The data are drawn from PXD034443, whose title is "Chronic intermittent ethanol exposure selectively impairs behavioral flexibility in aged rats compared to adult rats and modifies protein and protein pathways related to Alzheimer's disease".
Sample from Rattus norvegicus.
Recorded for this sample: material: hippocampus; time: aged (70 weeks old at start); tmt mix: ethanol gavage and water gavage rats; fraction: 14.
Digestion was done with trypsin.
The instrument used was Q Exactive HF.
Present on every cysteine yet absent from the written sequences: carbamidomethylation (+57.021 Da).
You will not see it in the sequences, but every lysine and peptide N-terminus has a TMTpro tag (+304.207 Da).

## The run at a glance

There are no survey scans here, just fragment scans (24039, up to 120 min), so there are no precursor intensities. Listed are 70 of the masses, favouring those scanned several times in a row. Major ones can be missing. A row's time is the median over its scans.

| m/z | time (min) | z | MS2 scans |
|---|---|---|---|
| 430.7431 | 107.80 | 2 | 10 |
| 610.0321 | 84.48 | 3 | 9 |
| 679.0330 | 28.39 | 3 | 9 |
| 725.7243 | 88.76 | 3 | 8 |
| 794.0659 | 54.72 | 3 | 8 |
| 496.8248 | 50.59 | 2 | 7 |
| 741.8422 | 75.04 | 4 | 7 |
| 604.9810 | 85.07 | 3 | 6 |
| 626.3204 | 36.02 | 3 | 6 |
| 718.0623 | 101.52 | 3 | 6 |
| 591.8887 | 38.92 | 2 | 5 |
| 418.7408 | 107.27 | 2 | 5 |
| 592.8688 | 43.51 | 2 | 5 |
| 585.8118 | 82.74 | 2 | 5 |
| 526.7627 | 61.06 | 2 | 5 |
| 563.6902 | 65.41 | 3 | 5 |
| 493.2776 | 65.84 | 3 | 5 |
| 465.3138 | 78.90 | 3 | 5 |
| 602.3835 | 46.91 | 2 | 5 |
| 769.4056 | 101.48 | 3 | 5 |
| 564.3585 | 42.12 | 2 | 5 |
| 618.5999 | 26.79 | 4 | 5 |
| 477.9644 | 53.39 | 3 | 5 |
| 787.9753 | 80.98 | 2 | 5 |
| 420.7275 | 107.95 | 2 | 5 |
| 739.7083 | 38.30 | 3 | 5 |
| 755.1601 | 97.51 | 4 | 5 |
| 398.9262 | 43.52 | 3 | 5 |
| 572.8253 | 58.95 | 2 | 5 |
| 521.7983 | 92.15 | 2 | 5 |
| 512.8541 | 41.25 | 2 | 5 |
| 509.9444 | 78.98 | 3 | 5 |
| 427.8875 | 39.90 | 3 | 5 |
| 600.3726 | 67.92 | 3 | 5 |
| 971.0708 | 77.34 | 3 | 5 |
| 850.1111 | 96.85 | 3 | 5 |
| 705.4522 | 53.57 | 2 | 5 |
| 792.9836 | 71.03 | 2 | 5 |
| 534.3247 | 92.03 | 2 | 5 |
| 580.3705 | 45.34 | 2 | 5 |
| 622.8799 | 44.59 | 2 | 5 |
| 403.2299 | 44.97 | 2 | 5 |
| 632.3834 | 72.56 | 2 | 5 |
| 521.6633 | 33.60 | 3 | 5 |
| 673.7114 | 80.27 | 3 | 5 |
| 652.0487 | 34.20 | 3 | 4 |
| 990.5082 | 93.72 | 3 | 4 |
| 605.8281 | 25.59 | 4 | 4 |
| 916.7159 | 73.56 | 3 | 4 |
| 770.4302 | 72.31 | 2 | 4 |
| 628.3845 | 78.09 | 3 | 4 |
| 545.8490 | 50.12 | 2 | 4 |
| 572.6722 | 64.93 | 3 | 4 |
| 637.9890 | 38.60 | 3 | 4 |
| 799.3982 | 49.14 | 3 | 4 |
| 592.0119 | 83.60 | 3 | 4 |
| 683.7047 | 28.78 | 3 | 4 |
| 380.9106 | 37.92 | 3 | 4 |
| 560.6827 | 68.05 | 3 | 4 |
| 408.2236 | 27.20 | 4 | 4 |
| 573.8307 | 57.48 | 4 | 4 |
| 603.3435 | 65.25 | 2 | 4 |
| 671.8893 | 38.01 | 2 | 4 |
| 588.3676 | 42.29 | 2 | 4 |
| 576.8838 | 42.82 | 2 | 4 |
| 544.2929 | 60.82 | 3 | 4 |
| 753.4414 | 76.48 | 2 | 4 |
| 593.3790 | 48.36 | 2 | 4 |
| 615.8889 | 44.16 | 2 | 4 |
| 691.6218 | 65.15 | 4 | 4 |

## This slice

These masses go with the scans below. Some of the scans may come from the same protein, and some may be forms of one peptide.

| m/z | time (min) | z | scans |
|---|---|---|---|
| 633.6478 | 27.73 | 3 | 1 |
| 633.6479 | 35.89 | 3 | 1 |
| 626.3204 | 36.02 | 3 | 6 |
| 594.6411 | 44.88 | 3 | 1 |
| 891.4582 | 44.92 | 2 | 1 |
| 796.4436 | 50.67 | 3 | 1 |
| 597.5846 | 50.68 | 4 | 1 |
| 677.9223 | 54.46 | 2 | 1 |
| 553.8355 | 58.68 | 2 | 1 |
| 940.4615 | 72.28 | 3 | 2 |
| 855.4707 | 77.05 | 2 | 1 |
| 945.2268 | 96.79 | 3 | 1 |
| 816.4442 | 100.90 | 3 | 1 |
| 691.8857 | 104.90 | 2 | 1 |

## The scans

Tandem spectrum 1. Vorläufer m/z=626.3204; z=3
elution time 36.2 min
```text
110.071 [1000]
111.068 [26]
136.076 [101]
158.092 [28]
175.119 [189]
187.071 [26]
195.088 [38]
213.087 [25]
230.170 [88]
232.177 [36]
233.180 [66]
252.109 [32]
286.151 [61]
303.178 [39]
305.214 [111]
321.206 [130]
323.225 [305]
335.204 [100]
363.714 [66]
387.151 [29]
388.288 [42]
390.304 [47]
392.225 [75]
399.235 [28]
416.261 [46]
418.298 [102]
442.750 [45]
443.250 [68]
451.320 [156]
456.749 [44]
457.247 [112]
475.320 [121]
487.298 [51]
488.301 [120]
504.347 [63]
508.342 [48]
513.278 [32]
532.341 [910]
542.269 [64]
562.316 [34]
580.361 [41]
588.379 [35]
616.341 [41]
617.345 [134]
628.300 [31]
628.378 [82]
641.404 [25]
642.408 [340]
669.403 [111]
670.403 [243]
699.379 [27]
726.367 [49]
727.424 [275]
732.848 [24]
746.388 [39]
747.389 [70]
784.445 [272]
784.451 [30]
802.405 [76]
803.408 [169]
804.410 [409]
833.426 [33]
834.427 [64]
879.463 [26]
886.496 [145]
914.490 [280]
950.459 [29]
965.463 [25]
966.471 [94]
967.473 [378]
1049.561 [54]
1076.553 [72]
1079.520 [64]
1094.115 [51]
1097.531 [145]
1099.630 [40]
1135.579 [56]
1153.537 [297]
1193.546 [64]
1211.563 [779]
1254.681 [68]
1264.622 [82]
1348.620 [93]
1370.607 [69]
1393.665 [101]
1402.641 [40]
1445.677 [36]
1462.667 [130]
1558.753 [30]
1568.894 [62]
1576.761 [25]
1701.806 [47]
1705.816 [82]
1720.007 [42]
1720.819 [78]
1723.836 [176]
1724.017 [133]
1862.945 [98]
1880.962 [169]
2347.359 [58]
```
Ions assigned: [(175.119, "y1 +R"), (303.178, "y2 +Q"), (416.261, "y3 +L"), (487.298, "y4 +A"), (616.341, "y5 +E"), (802.405, "y7 +GE"), (965.463, "y8 +Y"), (1402.641, "y13"), (418.298, "b1 +I"), (475.320, "b2 +G"), (532.341, "b3 +G"), (669.403, "b4 +H"), (335.204, "b4 2+"), (363.714, "b5 2+ +G"), (392.225, "b6 2+ +G"), (456.749, "b7 2+ +E"), (158.092, "y1-NH3"), (286.151, "y2-NH3"), (399.235, "y3-NH3"), (390.304, "a1"), (504.347, "a3"), (641.404, "a4"), (252.109, "GGH internal"), (387.151, "GEEA internal"), (110.071, "Imm-H"), (136.076, "Imm-Y"), (305.214, "tag ion")]
Hits:
#1 IGGHGGEYGEEALQR [high, 99%]
Protein: Hemoglobin subunit alpha-1/2 (Hba1, P01946) (or a close relative)

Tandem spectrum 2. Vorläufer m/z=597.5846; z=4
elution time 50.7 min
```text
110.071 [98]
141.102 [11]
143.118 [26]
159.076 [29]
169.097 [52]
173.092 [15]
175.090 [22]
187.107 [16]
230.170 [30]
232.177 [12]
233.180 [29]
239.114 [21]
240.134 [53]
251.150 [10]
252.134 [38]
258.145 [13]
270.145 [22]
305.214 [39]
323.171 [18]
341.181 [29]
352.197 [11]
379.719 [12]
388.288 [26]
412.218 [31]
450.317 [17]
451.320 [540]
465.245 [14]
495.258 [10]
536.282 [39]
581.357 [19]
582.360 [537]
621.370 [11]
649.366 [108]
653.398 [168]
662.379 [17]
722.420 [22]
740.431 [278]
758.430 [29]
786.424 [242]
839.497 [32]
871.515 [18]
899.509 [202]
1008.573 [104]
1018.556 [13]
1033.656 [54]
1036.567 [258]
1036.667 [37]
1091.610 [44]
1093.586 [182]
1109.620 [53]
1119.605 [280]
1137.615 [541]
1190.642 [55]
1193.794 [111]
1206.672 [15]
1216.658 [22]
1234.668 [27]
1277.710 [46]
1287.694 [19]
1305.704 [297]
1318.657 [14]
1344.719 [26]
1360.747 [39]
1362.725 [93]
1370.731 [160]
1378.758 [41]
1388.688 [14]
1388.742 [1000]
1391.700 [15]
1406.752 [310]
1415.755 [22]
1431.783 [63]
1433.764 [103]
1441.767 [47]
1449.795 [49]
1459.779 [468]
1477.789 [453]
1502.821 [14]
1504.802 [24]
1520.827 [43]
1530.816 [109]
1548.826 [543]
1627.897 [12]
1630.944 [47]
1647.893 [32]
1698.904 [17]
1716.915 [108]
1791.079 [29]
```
Ions assigned: [(451.320, "y1 +K"), (582.360, "y2 +M"), (653.398, "y3 +A"), (740.431, "y4 +S"), (839.497, "y5 +V"), (465.245, "b1 +C"), (536.282, "b2 +A"), (649.366, "b3 +I"), (786.424, "b4 +H"), (899.509, "b5 +L"), (1036.567, "b6 +H"), (1137.615, "b7 +T"), (1234.668, "b8 +P"), (1305.704, "b9 +A"), (1406.752, "b10 +T"), (1477.789, "b11 +A"), (1548.826, "b12 +A"), (1647.893, "b13 +V"), (722.420, "y4-H2O"), (1018.556, "b6-H2O"), (1119.605, "b7-H2O"), (1216.658, "b8-H2O"), (1287.694, "b9-H2O"), (1388.742, "b10-H2O"), (1459.779, "b11-H2O"), (1530.816, "b12-H2O"), (1716.915, "b14-H2O"), (621.370, "a3"), (758.430, "a4"), (871.515, "a5"), (1008.573, "a6"), (1109.620, "a7"), (1206.672, "a8"), (1277.710, "a9"), (1378.758, "a10"), (1449.795, "a11"), (1520.827, "a12"), (141.102, "PA-CO internal"), (159.076, "SA internal"), (169.097, "PA internal"), (173.092, "AT internal"), (187.107, "VS internal"), (239.114, "HT internal"), (240.134, "AVS-H2O internal"), (251.150, "IH internal"), (252.134, "TPA-H2O internal"), (258.145, "AVS internal"), (270.145, "TPA internal"), (341.181, "PATA internal"), (352.197, "LHT internal"), (412.218, "PATAA internal"), (110.071, "Imm-H"), (305.214, "tag ion")]
Hits:
#1 CAIHLHTPATAAVSAMK [high, 99%]
Protein: Beta-adducin (Add2, Q05764)

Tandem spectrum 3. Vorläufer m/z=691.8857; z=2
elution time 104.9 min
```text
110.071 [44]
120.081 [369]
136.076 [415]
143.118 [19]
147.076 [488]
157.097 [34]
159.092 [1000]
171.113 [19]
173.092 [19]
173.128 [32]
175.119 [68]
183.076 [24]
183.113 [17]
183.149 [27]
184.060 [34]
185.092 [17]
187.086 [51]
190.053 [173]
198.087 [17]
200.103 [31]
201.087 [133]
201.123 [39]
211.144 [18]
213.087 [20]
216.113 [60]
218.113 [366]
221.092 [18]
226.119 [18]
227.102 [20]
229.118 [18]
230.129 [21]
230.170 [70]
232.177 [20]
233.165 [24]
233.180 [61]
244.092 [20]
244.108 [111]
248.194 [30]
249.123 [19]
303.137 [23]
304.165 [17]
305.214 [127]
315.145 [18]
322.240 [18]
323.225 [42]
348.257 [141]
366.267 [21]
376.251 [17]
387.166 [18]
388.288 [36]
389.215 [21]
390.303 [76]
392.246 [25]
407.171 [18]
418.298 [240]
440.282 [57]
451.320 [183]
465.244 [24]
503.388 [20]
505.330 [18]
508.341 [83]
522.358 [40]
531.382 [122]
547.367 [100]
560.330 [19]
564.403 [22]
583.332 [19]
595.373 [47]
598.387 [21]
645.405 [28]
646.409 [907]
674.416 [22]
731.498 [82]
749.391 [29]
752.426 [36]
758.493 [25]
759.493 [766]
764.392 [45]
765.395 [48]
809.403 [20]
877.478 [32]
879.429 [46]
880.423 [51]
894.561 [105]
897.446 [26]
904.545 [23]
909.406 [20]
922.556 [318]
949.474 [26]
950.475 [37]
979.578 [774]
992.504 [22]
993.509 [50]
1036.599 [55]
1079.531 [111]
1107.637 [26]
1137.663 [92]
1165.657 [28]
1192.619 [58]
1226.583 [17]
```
Ions assigned: [(147.076, "y1 +Q"), (218.113, "y2 +A"), (418.298, "b1 +L"), (531.382, "b2 +L"), (646.409, "b3 +D"), (759.493, "b4 +L"), (922.556, "b5 +Y"), (979.578, "b6 +G"), (1165.657, "b7 +W"), (200.103, "y2-H2O"), (201.087, "y2-NH3"), (387.166, "y3-NH3"), (904.545, "b5-H2O"), (390.303, "a1"), (503.388, "a2"), (731.498, "a4"), (894.561, "a5"), (1137.663, "a7"), (201.123, "LD-CO internal"), (216.113, "GW-CO internal"), (221.092, "YG internal"), (229.118, "LD internal"), (244.108, "GW internal"), (315.145, "GWA internal"), (407.171, "YGW internal"), (136.076, "Imm-Y"), (159.092, "Imm-W"), (305.214, "tag ion")]
Hits:
#1 LLDLYGWAQ [high, 99%]
Protein: Beta-adducin (Add2, Q05764)

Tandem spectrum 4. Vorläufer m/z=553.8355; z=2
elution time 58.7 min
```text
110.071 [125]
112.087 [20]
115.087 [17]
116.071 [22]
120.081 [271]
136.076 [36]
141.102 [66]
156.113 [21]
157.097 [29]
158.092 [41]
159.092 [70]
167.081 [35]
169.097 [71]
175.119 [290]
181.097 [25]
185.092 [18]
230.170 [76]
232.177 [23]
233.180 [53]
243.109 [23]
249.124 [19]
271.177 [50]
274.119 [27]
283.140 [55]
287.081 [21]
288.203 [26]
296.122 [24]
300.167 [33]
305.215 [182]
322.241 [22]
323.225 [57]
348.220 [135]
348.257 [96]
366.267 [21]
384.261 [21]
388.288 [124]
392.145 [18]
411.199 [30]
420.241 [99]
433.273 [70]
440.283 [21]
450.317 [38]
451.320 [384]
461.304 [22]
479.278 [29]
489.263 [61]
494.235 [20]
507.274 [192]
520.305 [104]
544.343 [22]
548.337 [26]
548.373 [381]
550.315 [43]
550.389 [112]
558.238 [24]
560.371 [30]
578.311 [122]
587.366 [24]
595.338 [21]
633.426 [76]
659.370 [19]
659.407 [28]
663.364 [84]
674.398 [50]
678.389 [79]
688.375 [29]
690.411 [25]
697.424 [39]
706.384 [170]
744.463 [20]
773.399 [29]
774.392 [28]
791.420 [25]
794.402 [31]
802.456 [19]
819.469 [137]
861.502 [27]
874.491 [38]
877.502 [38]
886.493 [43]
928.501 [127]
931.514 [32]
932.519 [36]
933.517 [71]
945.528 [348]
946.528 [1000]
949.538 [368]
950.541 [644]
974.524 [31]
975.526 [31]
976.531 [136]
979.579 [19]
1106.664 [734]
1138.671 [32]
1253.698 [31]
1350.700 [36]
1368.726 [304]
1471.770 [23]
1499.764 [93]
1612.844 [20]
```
Ions assigned: [(175.119, "y1 +R"), (288.203, "y2 +L"), (587.366, "y4 +WL"), (674.398, "y5 +S"), (433.273, "b2 +GA"), (520.305, "b3 +S"), (706.384, "b4 +W"), (819.469, "b5 +L"), (158.092, "y1-NH3"), (271.177, "y2-NH3"), (384.261, "y3-NH3"), (688.375, "b4-H2O"), (678.389, "a4"), (1106.664, "parent"), (112.087, "Imm-R-NH3"), (159.092, "Imm-W"), (305.215, "tag ion")]
Hits:
#1 GASWLLR [fairly high, 90%]
Protein: Syntaphilin (Predicted), isoform CRA_b (Snph_predicted, A6KHJ7)

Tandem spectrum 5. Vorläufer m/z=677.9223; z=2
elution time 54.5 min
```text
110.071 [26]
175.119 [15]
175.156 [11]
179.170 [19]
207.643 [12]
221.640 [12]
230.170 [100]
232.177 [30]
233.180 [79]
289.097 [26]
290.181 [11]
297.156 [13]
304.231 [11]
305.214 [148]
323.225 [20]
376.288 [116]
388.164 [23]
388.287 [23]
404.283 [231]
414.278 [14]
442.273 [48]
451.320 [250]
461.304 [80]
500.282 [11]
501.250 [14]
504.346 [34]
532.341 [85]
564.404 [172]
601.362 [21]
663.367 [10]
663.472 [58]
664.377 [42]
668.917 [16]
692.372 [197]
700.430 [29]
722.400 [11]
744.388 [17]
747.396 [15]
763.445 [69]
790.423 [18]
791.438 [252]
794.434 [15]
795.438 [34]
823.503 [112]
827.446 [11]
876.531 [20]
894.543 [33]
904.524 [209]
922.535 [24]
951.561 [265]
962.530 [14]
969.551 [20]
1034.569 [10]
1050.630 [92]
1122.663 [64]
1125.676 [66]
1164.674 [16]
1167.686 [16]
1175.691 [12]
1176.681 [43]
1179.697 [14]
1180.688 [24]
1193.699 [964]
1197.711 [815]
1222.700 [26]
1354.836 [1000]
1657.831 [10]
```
Ions assigned: [(451.320, "y1 +K"), (564.404, "y2 +L"), (663.472, "y3 +V"), (823.503, "y4 +C"), (894.543, "y5 +A"), (951.561, "y6 +G"), (404.283, "b1 +V"), (461.304, "b2 +G"), (532.341, "b3 +A"), (692.372, "b4 +C"), (791.438, "b5 +V"), (904.524, "b6 +L"), (376.288, "a1"), (504.346, "a3"), (664.377, "a4"), (763.445, "a5"), (876.531, "a6"), (668.917, "parent-H2O 2+"), (1354.836, "parent"), (289.097, "GAC internal"), (388.164, "GACV internal"), (305.214, "tag ion")]
Hits:
#1 VGACVLK [high, 99%]
Protein: Prostamide/prostaglandin F synthase (Prxl2b, D3ZVR7)

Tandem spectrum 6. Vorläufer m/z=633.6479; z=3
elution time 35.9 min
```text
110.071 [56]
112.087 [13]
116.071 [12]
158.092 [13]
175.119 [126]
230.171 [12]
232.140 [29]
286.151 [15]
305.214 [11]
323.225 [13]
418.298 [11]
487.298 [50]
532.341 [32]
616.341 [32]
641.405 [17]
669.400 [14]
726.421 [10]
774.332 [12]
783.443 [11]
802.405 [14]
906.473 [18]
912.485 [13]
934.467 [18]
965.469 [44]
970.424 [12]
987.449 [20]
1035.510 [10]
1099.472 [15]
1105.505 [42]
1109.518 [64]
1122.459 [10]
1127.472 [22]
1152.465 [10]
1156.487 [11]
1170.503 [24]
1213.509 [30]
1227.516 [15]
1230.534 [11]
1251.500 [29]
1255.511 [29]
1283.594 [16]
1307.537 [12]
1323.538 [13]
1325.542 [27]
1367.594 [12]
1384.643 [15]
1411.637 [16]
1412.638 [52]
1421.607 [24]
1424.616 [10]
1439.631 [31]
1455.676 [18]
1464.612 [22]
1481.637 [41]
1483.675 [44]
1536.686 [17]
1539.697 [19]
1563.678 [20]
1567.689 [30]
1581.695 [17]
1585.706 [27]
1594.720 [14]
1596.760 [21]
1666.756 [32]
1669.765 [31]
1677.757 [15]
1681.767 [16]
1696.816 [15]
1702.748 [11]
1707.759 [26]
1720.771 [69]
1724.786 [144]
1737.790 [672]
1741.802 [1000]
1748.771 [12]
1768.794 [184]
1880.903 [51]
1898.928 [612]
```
Relative to scan 1, the neutral mass is about 21.98 Da heavier. Recurring here: scan 1's b1, b3, b4, y1, y4, y5, y7 and y8. Shifted by that mass: scan 1's y13 to 1424.616.
Ions assigned: [(175.119, "y1 +R"), (487.298, "y4 +ALQ"), (616.341, "y5 +E"), (802.405, "y7 +GE"), (965.469, "y8 +Y"), (1230.534, "y11 +GGE[Cation:Na]"), (1367.594, "y12 +H"), (1424.616, "y13 +G"), (1481.637, "y14 +G"), (418.298, "b1 +I"), (532.341, "b3 +GG"), (669.400, "b4 +H"), (726.421, "b5 +G"), (783.443, "b6 +G"), (934.467, "b7 +E[Cation:Na]"), (1283.594, "b10 +YGE"), (1412.638, "b11 +E"), (1483.675, "b12 +A"), (1596.760, "b13 +L"), (158.092, "y1-NH3"), (286.151, "y2-NH3"), (1099.472, "y9-NH3"), (1156.487, "y10-NH3"), (1213.509, "y11-NH3"), (1464.612, "y14-NH3"), (641.405, "a4"), (906.473, "a7"), (1384.643, "a11"), (1455.676, "a12"), (1898.928, "parent"), (110.071, "Imm-H"), (112.087, "Imm-R-NH3"), (305.214, "tag ion")]
Hits:
#1 IGGHGGEYGEEALQR with a sodium ion in place of a proton (+21.982 Da) (unlocalised) [fairly high, 90%]
Protein: Hemoglobin subunit alpha-1/2 (Hba1, P01946) (or a close relative)

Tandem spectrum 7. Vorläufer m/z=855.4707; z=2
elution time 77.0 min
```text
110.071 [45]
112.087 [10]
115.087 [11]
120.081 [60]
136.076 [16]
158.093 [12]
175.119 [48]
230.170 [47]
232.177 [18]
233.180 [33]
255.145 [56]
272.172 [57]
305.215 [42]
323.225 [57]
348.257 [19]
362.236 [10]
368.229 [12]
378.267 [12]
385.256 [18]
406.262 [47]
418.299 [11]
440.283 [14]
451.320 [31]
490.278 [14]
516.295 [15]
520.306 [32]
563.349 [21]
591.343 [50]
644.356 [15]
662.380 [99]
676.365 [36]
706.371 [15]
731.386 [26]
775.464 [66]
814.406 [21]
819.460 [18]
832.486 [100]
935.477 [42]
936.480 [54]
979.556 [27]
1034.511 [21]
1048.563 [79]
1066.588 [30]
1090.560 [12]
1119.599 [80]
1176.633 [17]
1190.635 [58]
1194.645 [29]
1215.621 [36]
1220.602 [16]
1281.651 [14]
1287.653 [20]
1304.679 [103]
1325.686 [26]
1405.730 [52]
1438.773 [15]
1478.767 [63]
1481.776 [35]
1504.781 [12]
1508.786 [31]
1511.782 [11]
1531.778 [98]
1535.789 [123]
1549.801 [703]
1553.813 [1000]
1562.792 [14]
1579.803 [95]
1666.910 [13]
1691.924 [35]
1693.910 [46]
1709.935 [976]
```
Ions assigned: [(175.119, "y1 +R"), (272.172, "y2 +P"), (385.256, "y3 +L"), (516.295, "y4 +M"), (644.356, "y5 +Q"), (731.386, "y6 +S"), (935.477, "y8 +GF"), (1048.563, "y9 +L"), (1119.599, "y10 +A"), (1190.635, "y11 +A"), (1304.679, "y12 +N"), (406.262, "b1 +T"), (520.306, "b2 +N"), (591.343, "b3 +A"), (662.380, "b4 +A"), (775.464, "b5 +L"), (832.486, "b6 +G"), (979.556, "b7 +F"), (1066.588, "b8 +S"), (1194.645, "b9 +Q"), (1325.686, "b10 +M"), (1438.773, "b11 +L"), (158.093, "y1-NH3"), (255.145, "y2-NH3"), (368.229, "y3-NH3"), (1287.653, "y12-NH3"), (1176.633, "b9-H2O"), (378.267, "a1"), (563.349, "a3"), (1709.935, "parent"), (112.087, "Imm-R-NH3"), (120.081, "Imm-F"), (305.215, "tag ion")]
Hits:
#1 TNAALGFSQMLPR [high, 99%]
Protein: Mitochondrial inner membrane m-AAA protease component paraplegin (Spg7, Q7TT47)

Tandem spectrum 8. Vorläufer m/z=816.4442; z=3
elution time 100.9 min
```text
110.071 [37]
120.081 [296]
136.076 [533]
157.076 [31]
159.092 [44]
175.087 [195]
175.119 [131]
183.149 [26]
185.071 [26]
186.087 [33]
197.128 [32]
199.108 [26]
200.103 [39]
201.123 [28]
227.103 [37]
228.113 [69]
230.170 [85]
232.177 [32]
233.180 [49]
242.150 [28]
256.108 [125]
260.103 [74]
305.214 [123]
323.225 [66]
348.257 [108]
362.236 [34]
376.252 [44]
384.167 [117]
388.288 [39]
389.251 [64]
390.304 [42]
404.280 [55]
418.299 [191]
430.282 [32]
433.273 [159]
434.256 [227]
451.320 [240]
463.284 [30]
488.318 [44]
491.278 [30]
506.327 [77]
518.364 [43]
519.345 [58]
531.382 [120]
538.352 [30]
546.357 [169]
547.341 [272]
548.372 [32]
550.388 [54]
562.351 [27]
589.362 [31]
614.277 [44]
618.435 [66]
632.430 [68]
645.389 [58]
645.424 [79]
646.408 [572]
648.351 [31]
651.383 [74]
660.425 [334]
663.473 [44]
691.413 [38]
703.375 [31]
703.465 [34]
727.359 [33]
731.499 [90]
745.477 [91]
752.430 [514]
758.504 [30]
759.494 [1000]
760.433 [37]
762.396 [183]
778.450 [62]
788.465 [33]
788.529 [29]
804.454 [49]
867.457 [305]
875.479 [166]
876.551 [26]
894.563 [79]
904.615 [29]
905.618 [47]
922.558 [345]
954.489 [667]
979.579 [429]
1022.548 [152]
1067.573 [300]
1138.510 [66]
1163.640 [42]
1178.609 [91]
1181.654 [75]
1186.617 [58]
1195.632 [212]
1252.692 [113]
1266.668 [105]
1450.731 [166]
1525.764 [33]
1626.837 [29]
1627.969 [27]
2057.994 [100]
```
Against scan 3, the neutral mass is about 1064.55 Da heavier. Shared peaks include scan 3's b1, b2, b3, b4, b5 and b6.
Ions assigned: [(175.119, "y1 +R"), (389.251, "y3 +TL"), (488.318, "y4 +V"), (651.383, "y5 +Y"), (752.430, "y6 +T"), (867.457, "y7 +D"), (954.489, "y8 +S"), (1067.573, "y9 +L"), (1195.632, "y10 +Q"), (1266.668, "y11 +A"), (1525.764, "y13 +GW[Oxidation]"), (418.299, "b1 +L"), (531.382, "b2 +L"), (646.408, "b3 +D"), (759.494, "b4 +L"), (922.558, "b5 +Y"), (979.579, "b6 +G"), (1181.654, "b7 +W[Oxidation]"), (1252.692, "b8 +A"), (1178.609, "y10-NH3"), (1450.731, "y12-H2O"), (1163.640, "b7-H2O"), (390.304, "a1"), (731.499, "a4"), (894.563, "a5"), (200.103, "AQ internal"), (201.123, "LS internal"), (242.150, "QL internal"), (260.103, "GW[Oxidation] internal"), (136.076, "Imm-Y"), (159.092, "Imm-W"), (305.214, "tag ion")]
Hits:
#1 LLDLYGW[Oxidation]AQLSDTYVTLR [fairly high, 90%]
Protein: Beta-adducin (Add2, Q05764)

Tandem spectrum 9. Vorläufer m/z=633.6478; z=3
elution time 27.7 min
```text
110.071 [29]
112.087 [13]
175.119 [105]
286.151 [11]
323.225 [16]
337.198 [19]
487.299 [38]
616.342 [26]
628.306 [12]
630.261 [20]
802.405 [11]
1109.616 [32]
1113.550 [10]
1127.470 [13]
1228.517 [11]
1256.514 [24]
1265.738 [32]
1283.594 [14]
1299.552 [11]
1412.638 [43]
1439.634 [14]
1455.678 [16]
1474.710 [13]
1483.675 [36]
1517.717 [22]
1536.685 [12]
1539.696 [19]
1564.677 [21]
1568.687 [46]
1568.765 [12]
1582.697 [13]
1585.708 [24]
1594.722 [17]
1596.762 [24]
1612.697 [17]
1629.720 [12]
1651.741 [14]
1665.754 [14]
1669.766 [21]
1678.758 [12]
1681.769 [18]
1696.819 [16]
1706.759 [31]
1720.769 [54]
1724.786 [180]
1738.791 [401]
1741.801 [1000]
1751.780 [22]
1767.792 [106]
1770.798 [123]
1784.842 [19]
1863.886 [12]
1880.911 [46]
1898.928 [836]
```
Ions assigned: [(175.119, "y1 +R"), (487.299, "y4 +ALQ"), (616.342, "y5 +E"), (802.405, "y7 +GE"), (1283.594, "b10"), (1412.638, "b11 +E"), (1483.675, "b12 +A"), (1596.762, "b13 +L"), (286.151, "y2-NH3"), (1455.678, "a12"), (1568.765, "a13"), (1898.928, "parent"), (110.071, "Imm-H"), (112.087, "Imm-R-NH3")]
Hits:
#1 IGGHGGEYGEEALQR plus a sodium ion in place of a proton (+21.982 Da), site not determined [low, 40%]
Protein: Hemoglobin subunit alpha-1/2 (Hba1, P01946) (or a close relative), if the peptide is right

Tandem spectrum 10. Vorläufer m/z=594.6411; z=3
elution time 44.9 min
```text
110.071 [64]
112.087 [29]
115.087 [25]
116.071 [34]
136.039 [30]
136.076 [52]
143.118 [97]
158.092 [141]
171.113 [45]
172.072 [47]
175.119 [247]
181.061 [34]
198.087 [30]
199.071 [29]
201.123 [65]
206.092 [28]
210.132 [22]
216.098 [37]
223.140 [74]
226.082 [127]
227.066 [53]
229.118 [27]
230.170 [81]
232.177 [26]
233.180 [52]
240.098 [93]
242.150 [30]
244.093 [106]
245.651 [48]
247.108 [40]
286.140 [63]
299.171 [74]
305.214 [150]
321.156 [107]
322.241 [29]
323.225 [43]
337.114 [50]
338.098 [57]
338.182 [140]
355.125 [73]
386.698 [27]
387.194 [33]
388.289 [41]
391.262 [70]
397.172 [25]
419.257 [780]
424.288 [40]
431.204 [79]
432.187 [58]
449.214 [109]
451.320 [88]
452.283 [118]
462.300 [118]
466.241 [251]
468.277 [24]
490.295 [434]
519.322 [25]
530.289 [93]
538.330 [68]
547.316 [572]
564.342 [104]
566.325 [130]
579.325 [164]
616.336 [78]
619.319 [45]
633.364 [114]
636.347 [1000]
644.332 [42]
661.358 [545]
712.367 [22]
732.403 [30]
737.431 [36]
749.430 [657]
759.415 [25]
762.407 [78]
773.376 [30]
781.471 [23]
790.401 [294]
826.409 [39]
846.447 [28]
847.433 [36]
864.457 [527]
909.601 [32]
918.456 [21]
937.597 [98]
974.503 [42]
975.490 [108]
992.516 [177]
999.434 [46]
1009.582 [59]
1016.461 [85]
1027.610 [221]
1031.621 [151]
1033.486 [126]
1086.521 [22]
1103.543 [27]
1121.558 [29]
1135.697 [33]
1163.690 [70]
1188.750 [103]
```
Ions assigned: [(175.119, "y1 +R"), (338.182, "y2 +Y"), (466.241, "y3 +Q"), (579.325, "y4 +I"), (636.347, "y5 +G"), (749.430, "y6 +L"), (864.457, "y7 +D"), (992.516, "y8 +Q"), (1121.558, "y9 +E"), (419.257, "b1 +N"), (490.295, "b2 +A"), (547.316, "b3 +G"), (661.358, "b4 +N"), (790.401, "b5 +E"), (918.456, "b6 +Q"), (1033.486, "b7 +D"), (158.092, "y1-NH3"), (321.156, "y2-NH3"), (449.214, "y3-NH3"), (619.319, "y5-NH3"), (732.403, "y6-NH3"), (846.447, "y7-H2O"), (847.433, "y7-NH3"), (974.503, "y8-H2O"), (975.490, "y8-NH3"), (1103.543, "y9-H2O"), (530.289, "b3-NH3"), (644.332, "b4-NH3"), (773.376, "b5-NH3"), (1016.461, "b7-NH3"), (391.262, "a1"), (462.300, "a2"), (519.322, "a3"), (633.364, "a4"), (762.407, "a5"), (143.118, "LG-CO internal"), (171.113, "LG internal"), (172.072, "GN internal"), (201.123, "DL-CO internal"), (216.098, "NE-CO internal"), (226.082, "NE-H2O internal"), (229.118, "DL internal"), (242.150, "IQ internal"), (244.093, "NE internal"), (286.140, "DLG internal"), (299.171, "GIQ internal"), (112.087, "Imm-R-NH3"), (136.076, "Imm-Y"), (305.214, "tag ion")]
Hits:
#1 NAGNEQDLGIQYR [high, 99%]
Protein: Catenin alpha-1 (Ctnna1, Q5U302)

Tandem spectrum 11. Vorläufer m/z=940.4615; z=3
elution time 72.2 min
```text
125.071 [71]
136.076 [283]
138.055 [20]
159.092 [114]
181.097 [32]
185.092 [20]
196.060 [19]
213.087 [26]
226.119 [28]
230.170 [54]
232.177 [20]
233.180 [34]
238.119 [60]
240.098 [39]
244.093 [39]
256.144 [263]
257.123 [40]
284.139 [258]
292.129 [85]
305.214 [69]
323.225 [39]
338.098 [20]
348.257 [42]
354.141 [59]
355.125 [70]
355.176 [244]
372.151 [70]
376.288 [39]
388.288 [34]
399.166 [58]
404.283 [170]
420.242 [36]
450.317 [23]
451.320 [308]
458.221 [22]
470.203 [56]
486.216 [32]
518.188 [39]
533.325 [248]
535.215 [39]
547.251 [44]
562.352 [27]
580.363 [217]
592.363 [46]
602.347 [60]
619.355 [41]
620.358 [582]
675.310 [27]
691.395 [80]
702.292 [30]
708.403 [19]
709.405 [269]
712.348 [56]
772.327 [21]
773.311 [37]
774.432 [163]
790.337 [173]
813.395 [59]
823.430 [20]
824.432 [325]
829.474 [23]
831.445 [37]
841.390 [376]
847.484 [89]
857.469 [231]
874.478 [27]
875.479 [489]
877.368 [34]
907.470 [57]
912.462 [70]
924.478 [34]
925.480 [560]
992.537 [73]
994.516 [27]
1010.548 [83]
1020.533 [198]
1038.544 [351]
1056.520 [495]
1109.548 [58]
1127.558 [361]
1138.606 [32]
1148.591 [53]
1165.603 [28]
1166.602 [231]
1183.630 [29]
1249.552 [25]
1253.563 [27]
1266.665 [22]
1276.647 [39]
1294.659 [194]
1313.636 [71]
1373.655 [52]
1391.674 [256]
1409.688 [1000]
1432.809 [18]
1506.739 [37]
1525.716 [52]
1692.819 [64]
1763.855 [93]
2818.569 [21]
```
Ions assigned: [(451.320, "y1 +K"), (580.363, "y2 +E"), (709.405, "y3 +E"), (824.432, "y4 +D"), (925.480, "y5 +T"), (1056.520, "y6 +M"), (1127.558, "y7 +A"), (1313.636, "y8 +W"), (1525.716, "y10 +DP"), (404.283, "b1 +V"), (533.325, "b2 +E"), (620.358, "b3 +S"), (774.432, "b5 +PG"), (875.479, "b6 +T"), (1038.544, "b7 +Y"), (1166.602, "b8 +Q"), (1294.659, "b9 +Q"), (1409.688, "b10 +D"), (1506.739, "b11 +P"), (1692.819, "b12 +W"), (1763.855, "b13 +A"), (562.352, "y2-H2O"), (691.395, "y3-H2O"), (907.470, "y5-H2O"), (1109.548, "y7-H2O"), (602.347, "b3-H2O"), (857.469, "b6-H2O"), (1020.533, "b7-H2O"), (1148.591, "b8-H2O"), (1276.647, "b9-H2O"), (1391.674, "b10-H2O"), (376.288, "a1"), (592.363, "a3"), (847.484, "a6"), (1010.548, "a7"), (1138.606, "a8"), (1266.665, "a9"), (185.092, "SP internal"), (213.087, "DP internal"), (244.093, "QD internal"), (256.144, "PW-CO internal"), (257.123, "QQ internal"), (284.139, "PW internal"), (292.129, "YQ internal"), (355.176, "PWA internal"), (372.151, "QQD internal"), (399.166, "DPW internal"), (470.203, "DPWA internal"), (486.216, "PWAM internal"), (535.215, "YQQD internal"), (547.251, "PGTYQ internal"), (675.310, "PGTYQQ internal"), (702.292, "PWAMTD internal"), (136.076, "Imm-Y"), (159.092, "Imm-W"), (305.214, "tag ion")]
Hits:
#1 VESPGTYQQDPWAMTDEEK [high, 99%]
Protein: AH receptor-interacting protein (Aip, Q5FWY5)

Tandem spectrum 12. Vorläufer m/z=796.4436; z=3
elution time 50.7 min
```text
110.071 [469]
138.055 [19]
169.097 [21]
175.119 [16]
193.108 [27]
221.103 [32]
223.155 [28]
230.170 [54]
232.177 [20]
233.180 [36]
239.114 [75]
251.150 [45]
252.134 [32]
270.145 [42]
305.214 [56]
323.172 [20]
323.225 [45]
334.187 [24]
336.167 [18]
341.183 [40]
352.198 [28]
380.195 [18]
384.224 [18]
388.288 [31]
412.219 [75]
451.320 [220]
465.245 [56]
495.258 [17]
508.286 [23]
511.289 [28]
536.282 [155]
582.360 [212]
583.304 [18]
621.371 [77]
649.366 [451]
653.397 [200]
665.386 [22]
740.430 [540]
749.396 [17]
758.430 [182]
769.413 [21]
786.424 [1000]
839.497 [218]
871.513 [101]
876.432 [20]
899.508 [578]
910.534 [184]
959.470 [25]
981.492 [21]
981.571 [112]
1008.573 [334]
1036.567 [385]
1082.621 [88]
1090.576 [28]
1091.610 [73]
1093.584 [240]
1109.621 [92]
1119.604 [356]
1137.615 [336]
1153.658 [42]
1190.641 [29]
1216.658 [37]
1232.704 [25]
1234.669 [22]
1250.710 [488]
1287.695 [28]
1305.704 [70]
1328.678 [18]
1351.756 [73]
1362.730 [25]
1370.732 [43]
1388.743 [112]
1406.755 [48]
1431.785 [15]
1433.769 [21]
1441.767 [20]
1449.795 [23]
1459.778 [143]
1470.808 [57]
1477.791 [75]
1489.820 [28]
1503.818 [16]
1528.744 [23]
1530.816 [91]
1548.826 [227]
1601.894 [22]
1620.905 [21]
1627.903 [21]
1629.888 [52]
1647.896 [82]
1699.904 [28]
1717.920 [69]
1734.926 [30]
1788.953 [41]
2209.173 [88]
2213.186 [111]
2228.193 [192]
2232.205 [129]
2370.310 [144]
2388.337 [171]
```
Same neutral mass as scan 2, at another charge and at about the same time. The peaks in common include scan 2's b11, b12, b13, y1, y2, y3, y4 and y5.
Ions assigned: [(451.320, "y1 +K"), (582.360, "y2 +M"), (653.397, "y3 +A"), (740.430, "y4 +S"), (839.497, "y5 +V"), (910.534, "y6 +A"), (981.571, "y7 +A"), (1082.621, "y8 +T"), (1153.658, "y9 +A"), (1250.710, "y10 +P"), (1351.756, "y11 +T"), (1601.894, "y13 +LH"), (465.245, "b1 +C"), (536.282, "b2 +A"), (649.366, "b3 +I"), (786.424, "b4 +H"), (899.508, "b5 +L"), (1036.567, "b6 +H"), (1137.615, "b7 +T"), (1234.669, "b8 +P"), (1305.704, "b9 +A"), (1406.755, "b10 +T"), (1477.791, "b11 +A"), (1548.826, "b12 +A"), (1647.896, "b13 +V"), (1734.926, "b14 +S"), (1232.704, "y10-H2O"), (1470.808, "y12-H2O"), (1119.604, "b7-H2O"), (1216.658, "b8-H2O"), (1287.695, "b9-H2O"), (1388.743, "b10-H2O"), (1459.778, "b11-H2O"), (1530.816, "b12-H2O"), (1629.888, "b13-H2O"), (508.286, "a2"), (621.371, "a3"), (758.430, "a4"), (871.513, "a5"), (1008.573, "a6"), (1109.621, "a7"), (1449.795, "a11"), (169.097, "PA internal"), (221.103, "HT-H2O internal"), (223.155, "IH-CO internal"), (239.114, "HT internal"), (251.150, "IH internal"), (252.134, "TPA-H2O internal"), (270.145, "TPA internal"), (334.187, "LHT-H2O internal"), (336.167, "HTP internal"), (341.183, "PATA internal"), (352.198, "LHT internal"), (412.219, "PATAA internal"), (511.289, "PATAAV internal"), (110.071, "Imm-H"), (305.214, "tag ion")]
Hits:
#1 CAIHLHTPATAAVSAMK [high, 99%]
Protein: Beta-adducin (Add2, Q05764)

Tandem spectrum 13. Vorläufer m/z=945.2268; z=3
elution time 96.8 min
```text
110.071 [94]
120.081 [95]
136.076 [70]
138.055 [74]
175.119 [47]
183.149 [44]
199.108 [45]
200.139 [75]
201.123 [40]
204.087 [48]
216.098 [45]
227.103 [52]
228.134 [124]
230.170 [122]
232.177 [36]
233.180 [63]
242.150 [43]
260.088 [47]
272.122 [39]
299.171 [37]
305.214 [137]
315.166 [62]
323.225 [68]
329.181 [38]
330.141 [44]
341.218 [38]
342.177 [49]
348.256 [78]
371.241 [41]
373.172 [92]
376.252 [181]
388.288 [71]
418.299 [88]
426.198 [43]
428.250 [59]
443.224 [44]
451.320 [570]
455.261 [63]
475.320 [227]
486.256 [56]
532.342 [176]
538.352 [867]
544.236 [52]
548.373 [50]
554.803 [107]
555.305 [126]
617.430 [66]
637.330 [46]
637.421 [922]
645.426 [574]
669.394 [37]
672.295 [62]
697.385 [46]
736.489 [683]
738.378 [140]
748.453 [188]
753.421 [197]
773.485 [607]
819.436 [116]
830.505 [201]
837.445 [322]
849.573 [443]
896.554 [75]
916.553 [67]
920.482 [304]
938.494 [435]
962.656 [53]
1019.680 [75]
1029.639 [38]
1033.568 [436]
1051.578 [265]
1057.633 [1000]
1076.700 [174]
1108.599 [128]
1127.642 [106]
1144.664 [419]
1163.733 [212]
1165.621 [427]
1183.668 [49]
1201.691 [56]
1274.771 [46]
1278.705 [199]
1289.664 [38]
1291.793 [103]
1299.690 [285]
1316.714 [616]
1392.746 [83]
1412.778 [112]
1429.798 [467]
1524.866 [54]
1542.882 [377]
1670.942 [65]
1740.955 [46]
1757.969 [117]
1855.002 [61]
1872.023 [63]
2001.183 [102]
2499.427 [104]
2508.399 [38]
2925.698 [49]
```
Ions assigned: [(451.320, "y1 +K"), (538.352, "y2 +S"), (637.421, "y3 +V"), (736.489, "y4 +V"), (849.573, "y5 +L"), (962.656, "y6 +L"), (1019.680, "y7 +G"), (1076.700, "y8 +G"), (1163.733, "y9 +S"), (1291.793, "y10 +Q"), (376.252, "b1 +A"), (475.320, "b2 +V"), (532.342, "b3 +G"), (645.426, "b4 +I"), (773.485, "b5 +Q"), (830.505, "b6 +G"), (1057.633, "b8 +NL"), (1144.664, "b9 +S"), (1201.691, "b10 +G"), (1316.714, "b11 +D"), (1429.798, "b12 +L"), (1542.882, "b13 +L"), (1670.942, "b14 +Q"), (1757.969, "b15 +S"), (1872.023, "b17 +GG"), (1274.771, "y10-NH3"), (1127.642, "b9-NH3"), (1183.668, "b10-H2O"), (1299.690, "b11-NH3"), (1412.778, "b12-NH3"), (1524.866, "b13-H2O"), (1740.955, "b15-NH3"), (1855.002, "b17-NH3"), (348.256, "a1"), (617.430, "a4"), (1029.639, "a8"), (200.139, "NL-CO internal"), (201.123, "LS internal"), (216.098, "QS internal"), (228.134, "NL internal"), (242.150, "IQ internal"), (260.088, "SGD internal"), (299.171, "GIQ internal"), (315.166, "NLS internal"), (329.181, "LQS internal"), (330.141, "QSGG internal"), (341.218, "GGLL internal"), (373.172, "LSGD internal"), (305.214, "tag ion")]
Hits:
#1 AVGIQGNLSGDLLQSGGLLVVSK [high, 99%]
Protein: Prostamide/prostaglandin F synthase (Prxl2b, D3ZVR7)

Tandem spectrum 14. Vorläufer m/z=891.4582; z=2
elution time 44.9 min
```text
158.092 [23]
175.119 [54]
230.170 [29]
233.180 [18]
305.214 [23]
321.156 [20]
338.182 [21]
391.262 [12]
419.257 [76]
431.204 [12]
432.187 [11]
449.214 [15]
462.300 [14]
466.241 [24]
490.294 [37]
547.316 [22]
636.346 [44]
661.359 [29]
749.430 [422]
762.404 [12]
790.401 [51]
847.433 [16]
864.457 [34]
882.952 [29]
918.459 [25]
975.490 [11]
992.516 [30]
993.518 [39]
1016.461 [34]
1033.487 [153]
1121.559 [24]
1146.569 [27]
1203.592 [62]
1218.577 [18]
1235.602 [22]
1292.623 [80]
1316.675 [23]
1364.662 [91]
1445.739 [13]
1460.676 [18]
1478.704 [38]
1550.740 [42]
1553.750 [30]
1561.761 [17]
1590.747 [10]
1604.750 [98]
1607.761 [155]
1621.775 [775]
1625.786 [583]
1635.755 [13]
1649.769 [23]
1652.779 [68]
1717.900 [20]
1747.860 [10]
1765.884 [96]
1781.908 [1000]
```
Same neutral mass as scan 10, in a different charge state and at about the same time. The peaks in common include that scan's y1, y2, y3, y5, y6, y7, y8 and y9.
Ions assigned: [(175.119, "y1 +R"), (338.182, "y2 +Y"), (466.241, "y3 +Q"), (636.346, "y5 +GI"), (749.430, "y6 +L"), (864.457, "y7 +D"), (992.516, "y8 +Q"), (1121.559, "y9 +E"), (1235.602, "y10 +N"), (1292.623, "y11 +G"), (419.257, "b1 +N"), (490.294, "b2 +A"), (547.316, "b3 +G"), (661.359, "b4 +N"), (790.401, "b5 +E"), (918.459, "b6 +Q"), (1033.487, "b7 +D"), (1146.569, "b8 +L"), (1203.592, "b9 +G"), (1316.675, "b10 +I"), (158.092, "y1-NH3"), (321.156, "y2-NH3"), (449.214, "y3-NH3"), (847.433, "y7-NH3"), (975.490, "y8-NH3"), (1218.577, "y10-NH3"), (1016.461, "b7-NH3"), (391.262, "a1"), (462.300, "a2"), (762.404, "a5"), (882.952, "parent-NH3 2+"), (1781.908, "parent"), (305.214, "tag ion")]
Hits:
#1 NAGNEQDLGIQYR [high, 99%]
Protein: Catenin alpha-1 (Ctnna1, Q5U302)

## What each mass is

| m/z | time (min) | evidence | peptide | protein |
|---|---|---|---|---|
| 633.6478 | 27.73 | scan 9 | IGGHGGEYGEEALQR with a sodium ion in place of a proton (+21.982 Da) (unlocalised) (only a guess) | Hba1 (or a close relative), if the peptide is right |
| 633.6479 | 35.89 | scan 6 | IGGHGGEYGEEALQR with a sodium ion in place of a proton (+21.982 Da) (unlocalised) | Hba1 (or a close relative) |
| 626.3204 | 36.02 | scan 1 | IGGHGGEYGEEALQR | Hba1 (or a close relative) |
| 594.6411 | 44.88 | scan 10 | NAGNEQDLGIQYR | Ctnna1 |
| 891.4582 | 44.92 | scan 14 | NAGNEQDLGIQYR | Ctnna1 |
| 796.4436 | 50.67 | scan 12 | CAIHLHTPATAAVSAMK | Add2 |
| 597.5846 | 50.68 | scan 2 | CAIHLHTPATAAVSAMK | Add2 |
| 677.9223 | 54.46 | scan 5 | VGACVLK | Prxl2b |
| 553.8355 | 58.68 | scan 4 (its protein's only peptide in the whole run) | GASWLLR | Syntaphilin (Predicted), isoform CRA_b (A6KHJ7) (rests on one peptide) |
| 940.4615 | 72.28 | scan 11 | VESPGTYQQDPWAMTDEEK | Aip |
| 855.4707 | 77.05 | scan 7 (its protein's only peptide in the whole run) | TNAALGFSQMLPR | Spg7 (rests on one peptide) |
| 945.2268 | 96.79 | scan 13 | AVGIQGNLSGDLLQSGGLLVVSK | Prxl2b |
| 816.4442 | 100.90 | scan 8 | LLDLYGW[Oxidation]AQLSDTYVTLR | Add2 |
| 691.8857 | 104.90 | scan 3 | LLDLYGWAQ | Add2 |

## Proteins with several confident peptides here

- Scans 2, 3, 8 and 12: 3 peptides of Beta-adducin (Add2, Q05764). These scans cover residues 143-160 and 224-240 of its 725 residues.
- Scans 5 and 13: 2 peptides of Prostamide/prostaglandin F synthase (Prxl2b, D3ZVR7). These scans cover residues 9-15 and 131-153 of its 201 residues.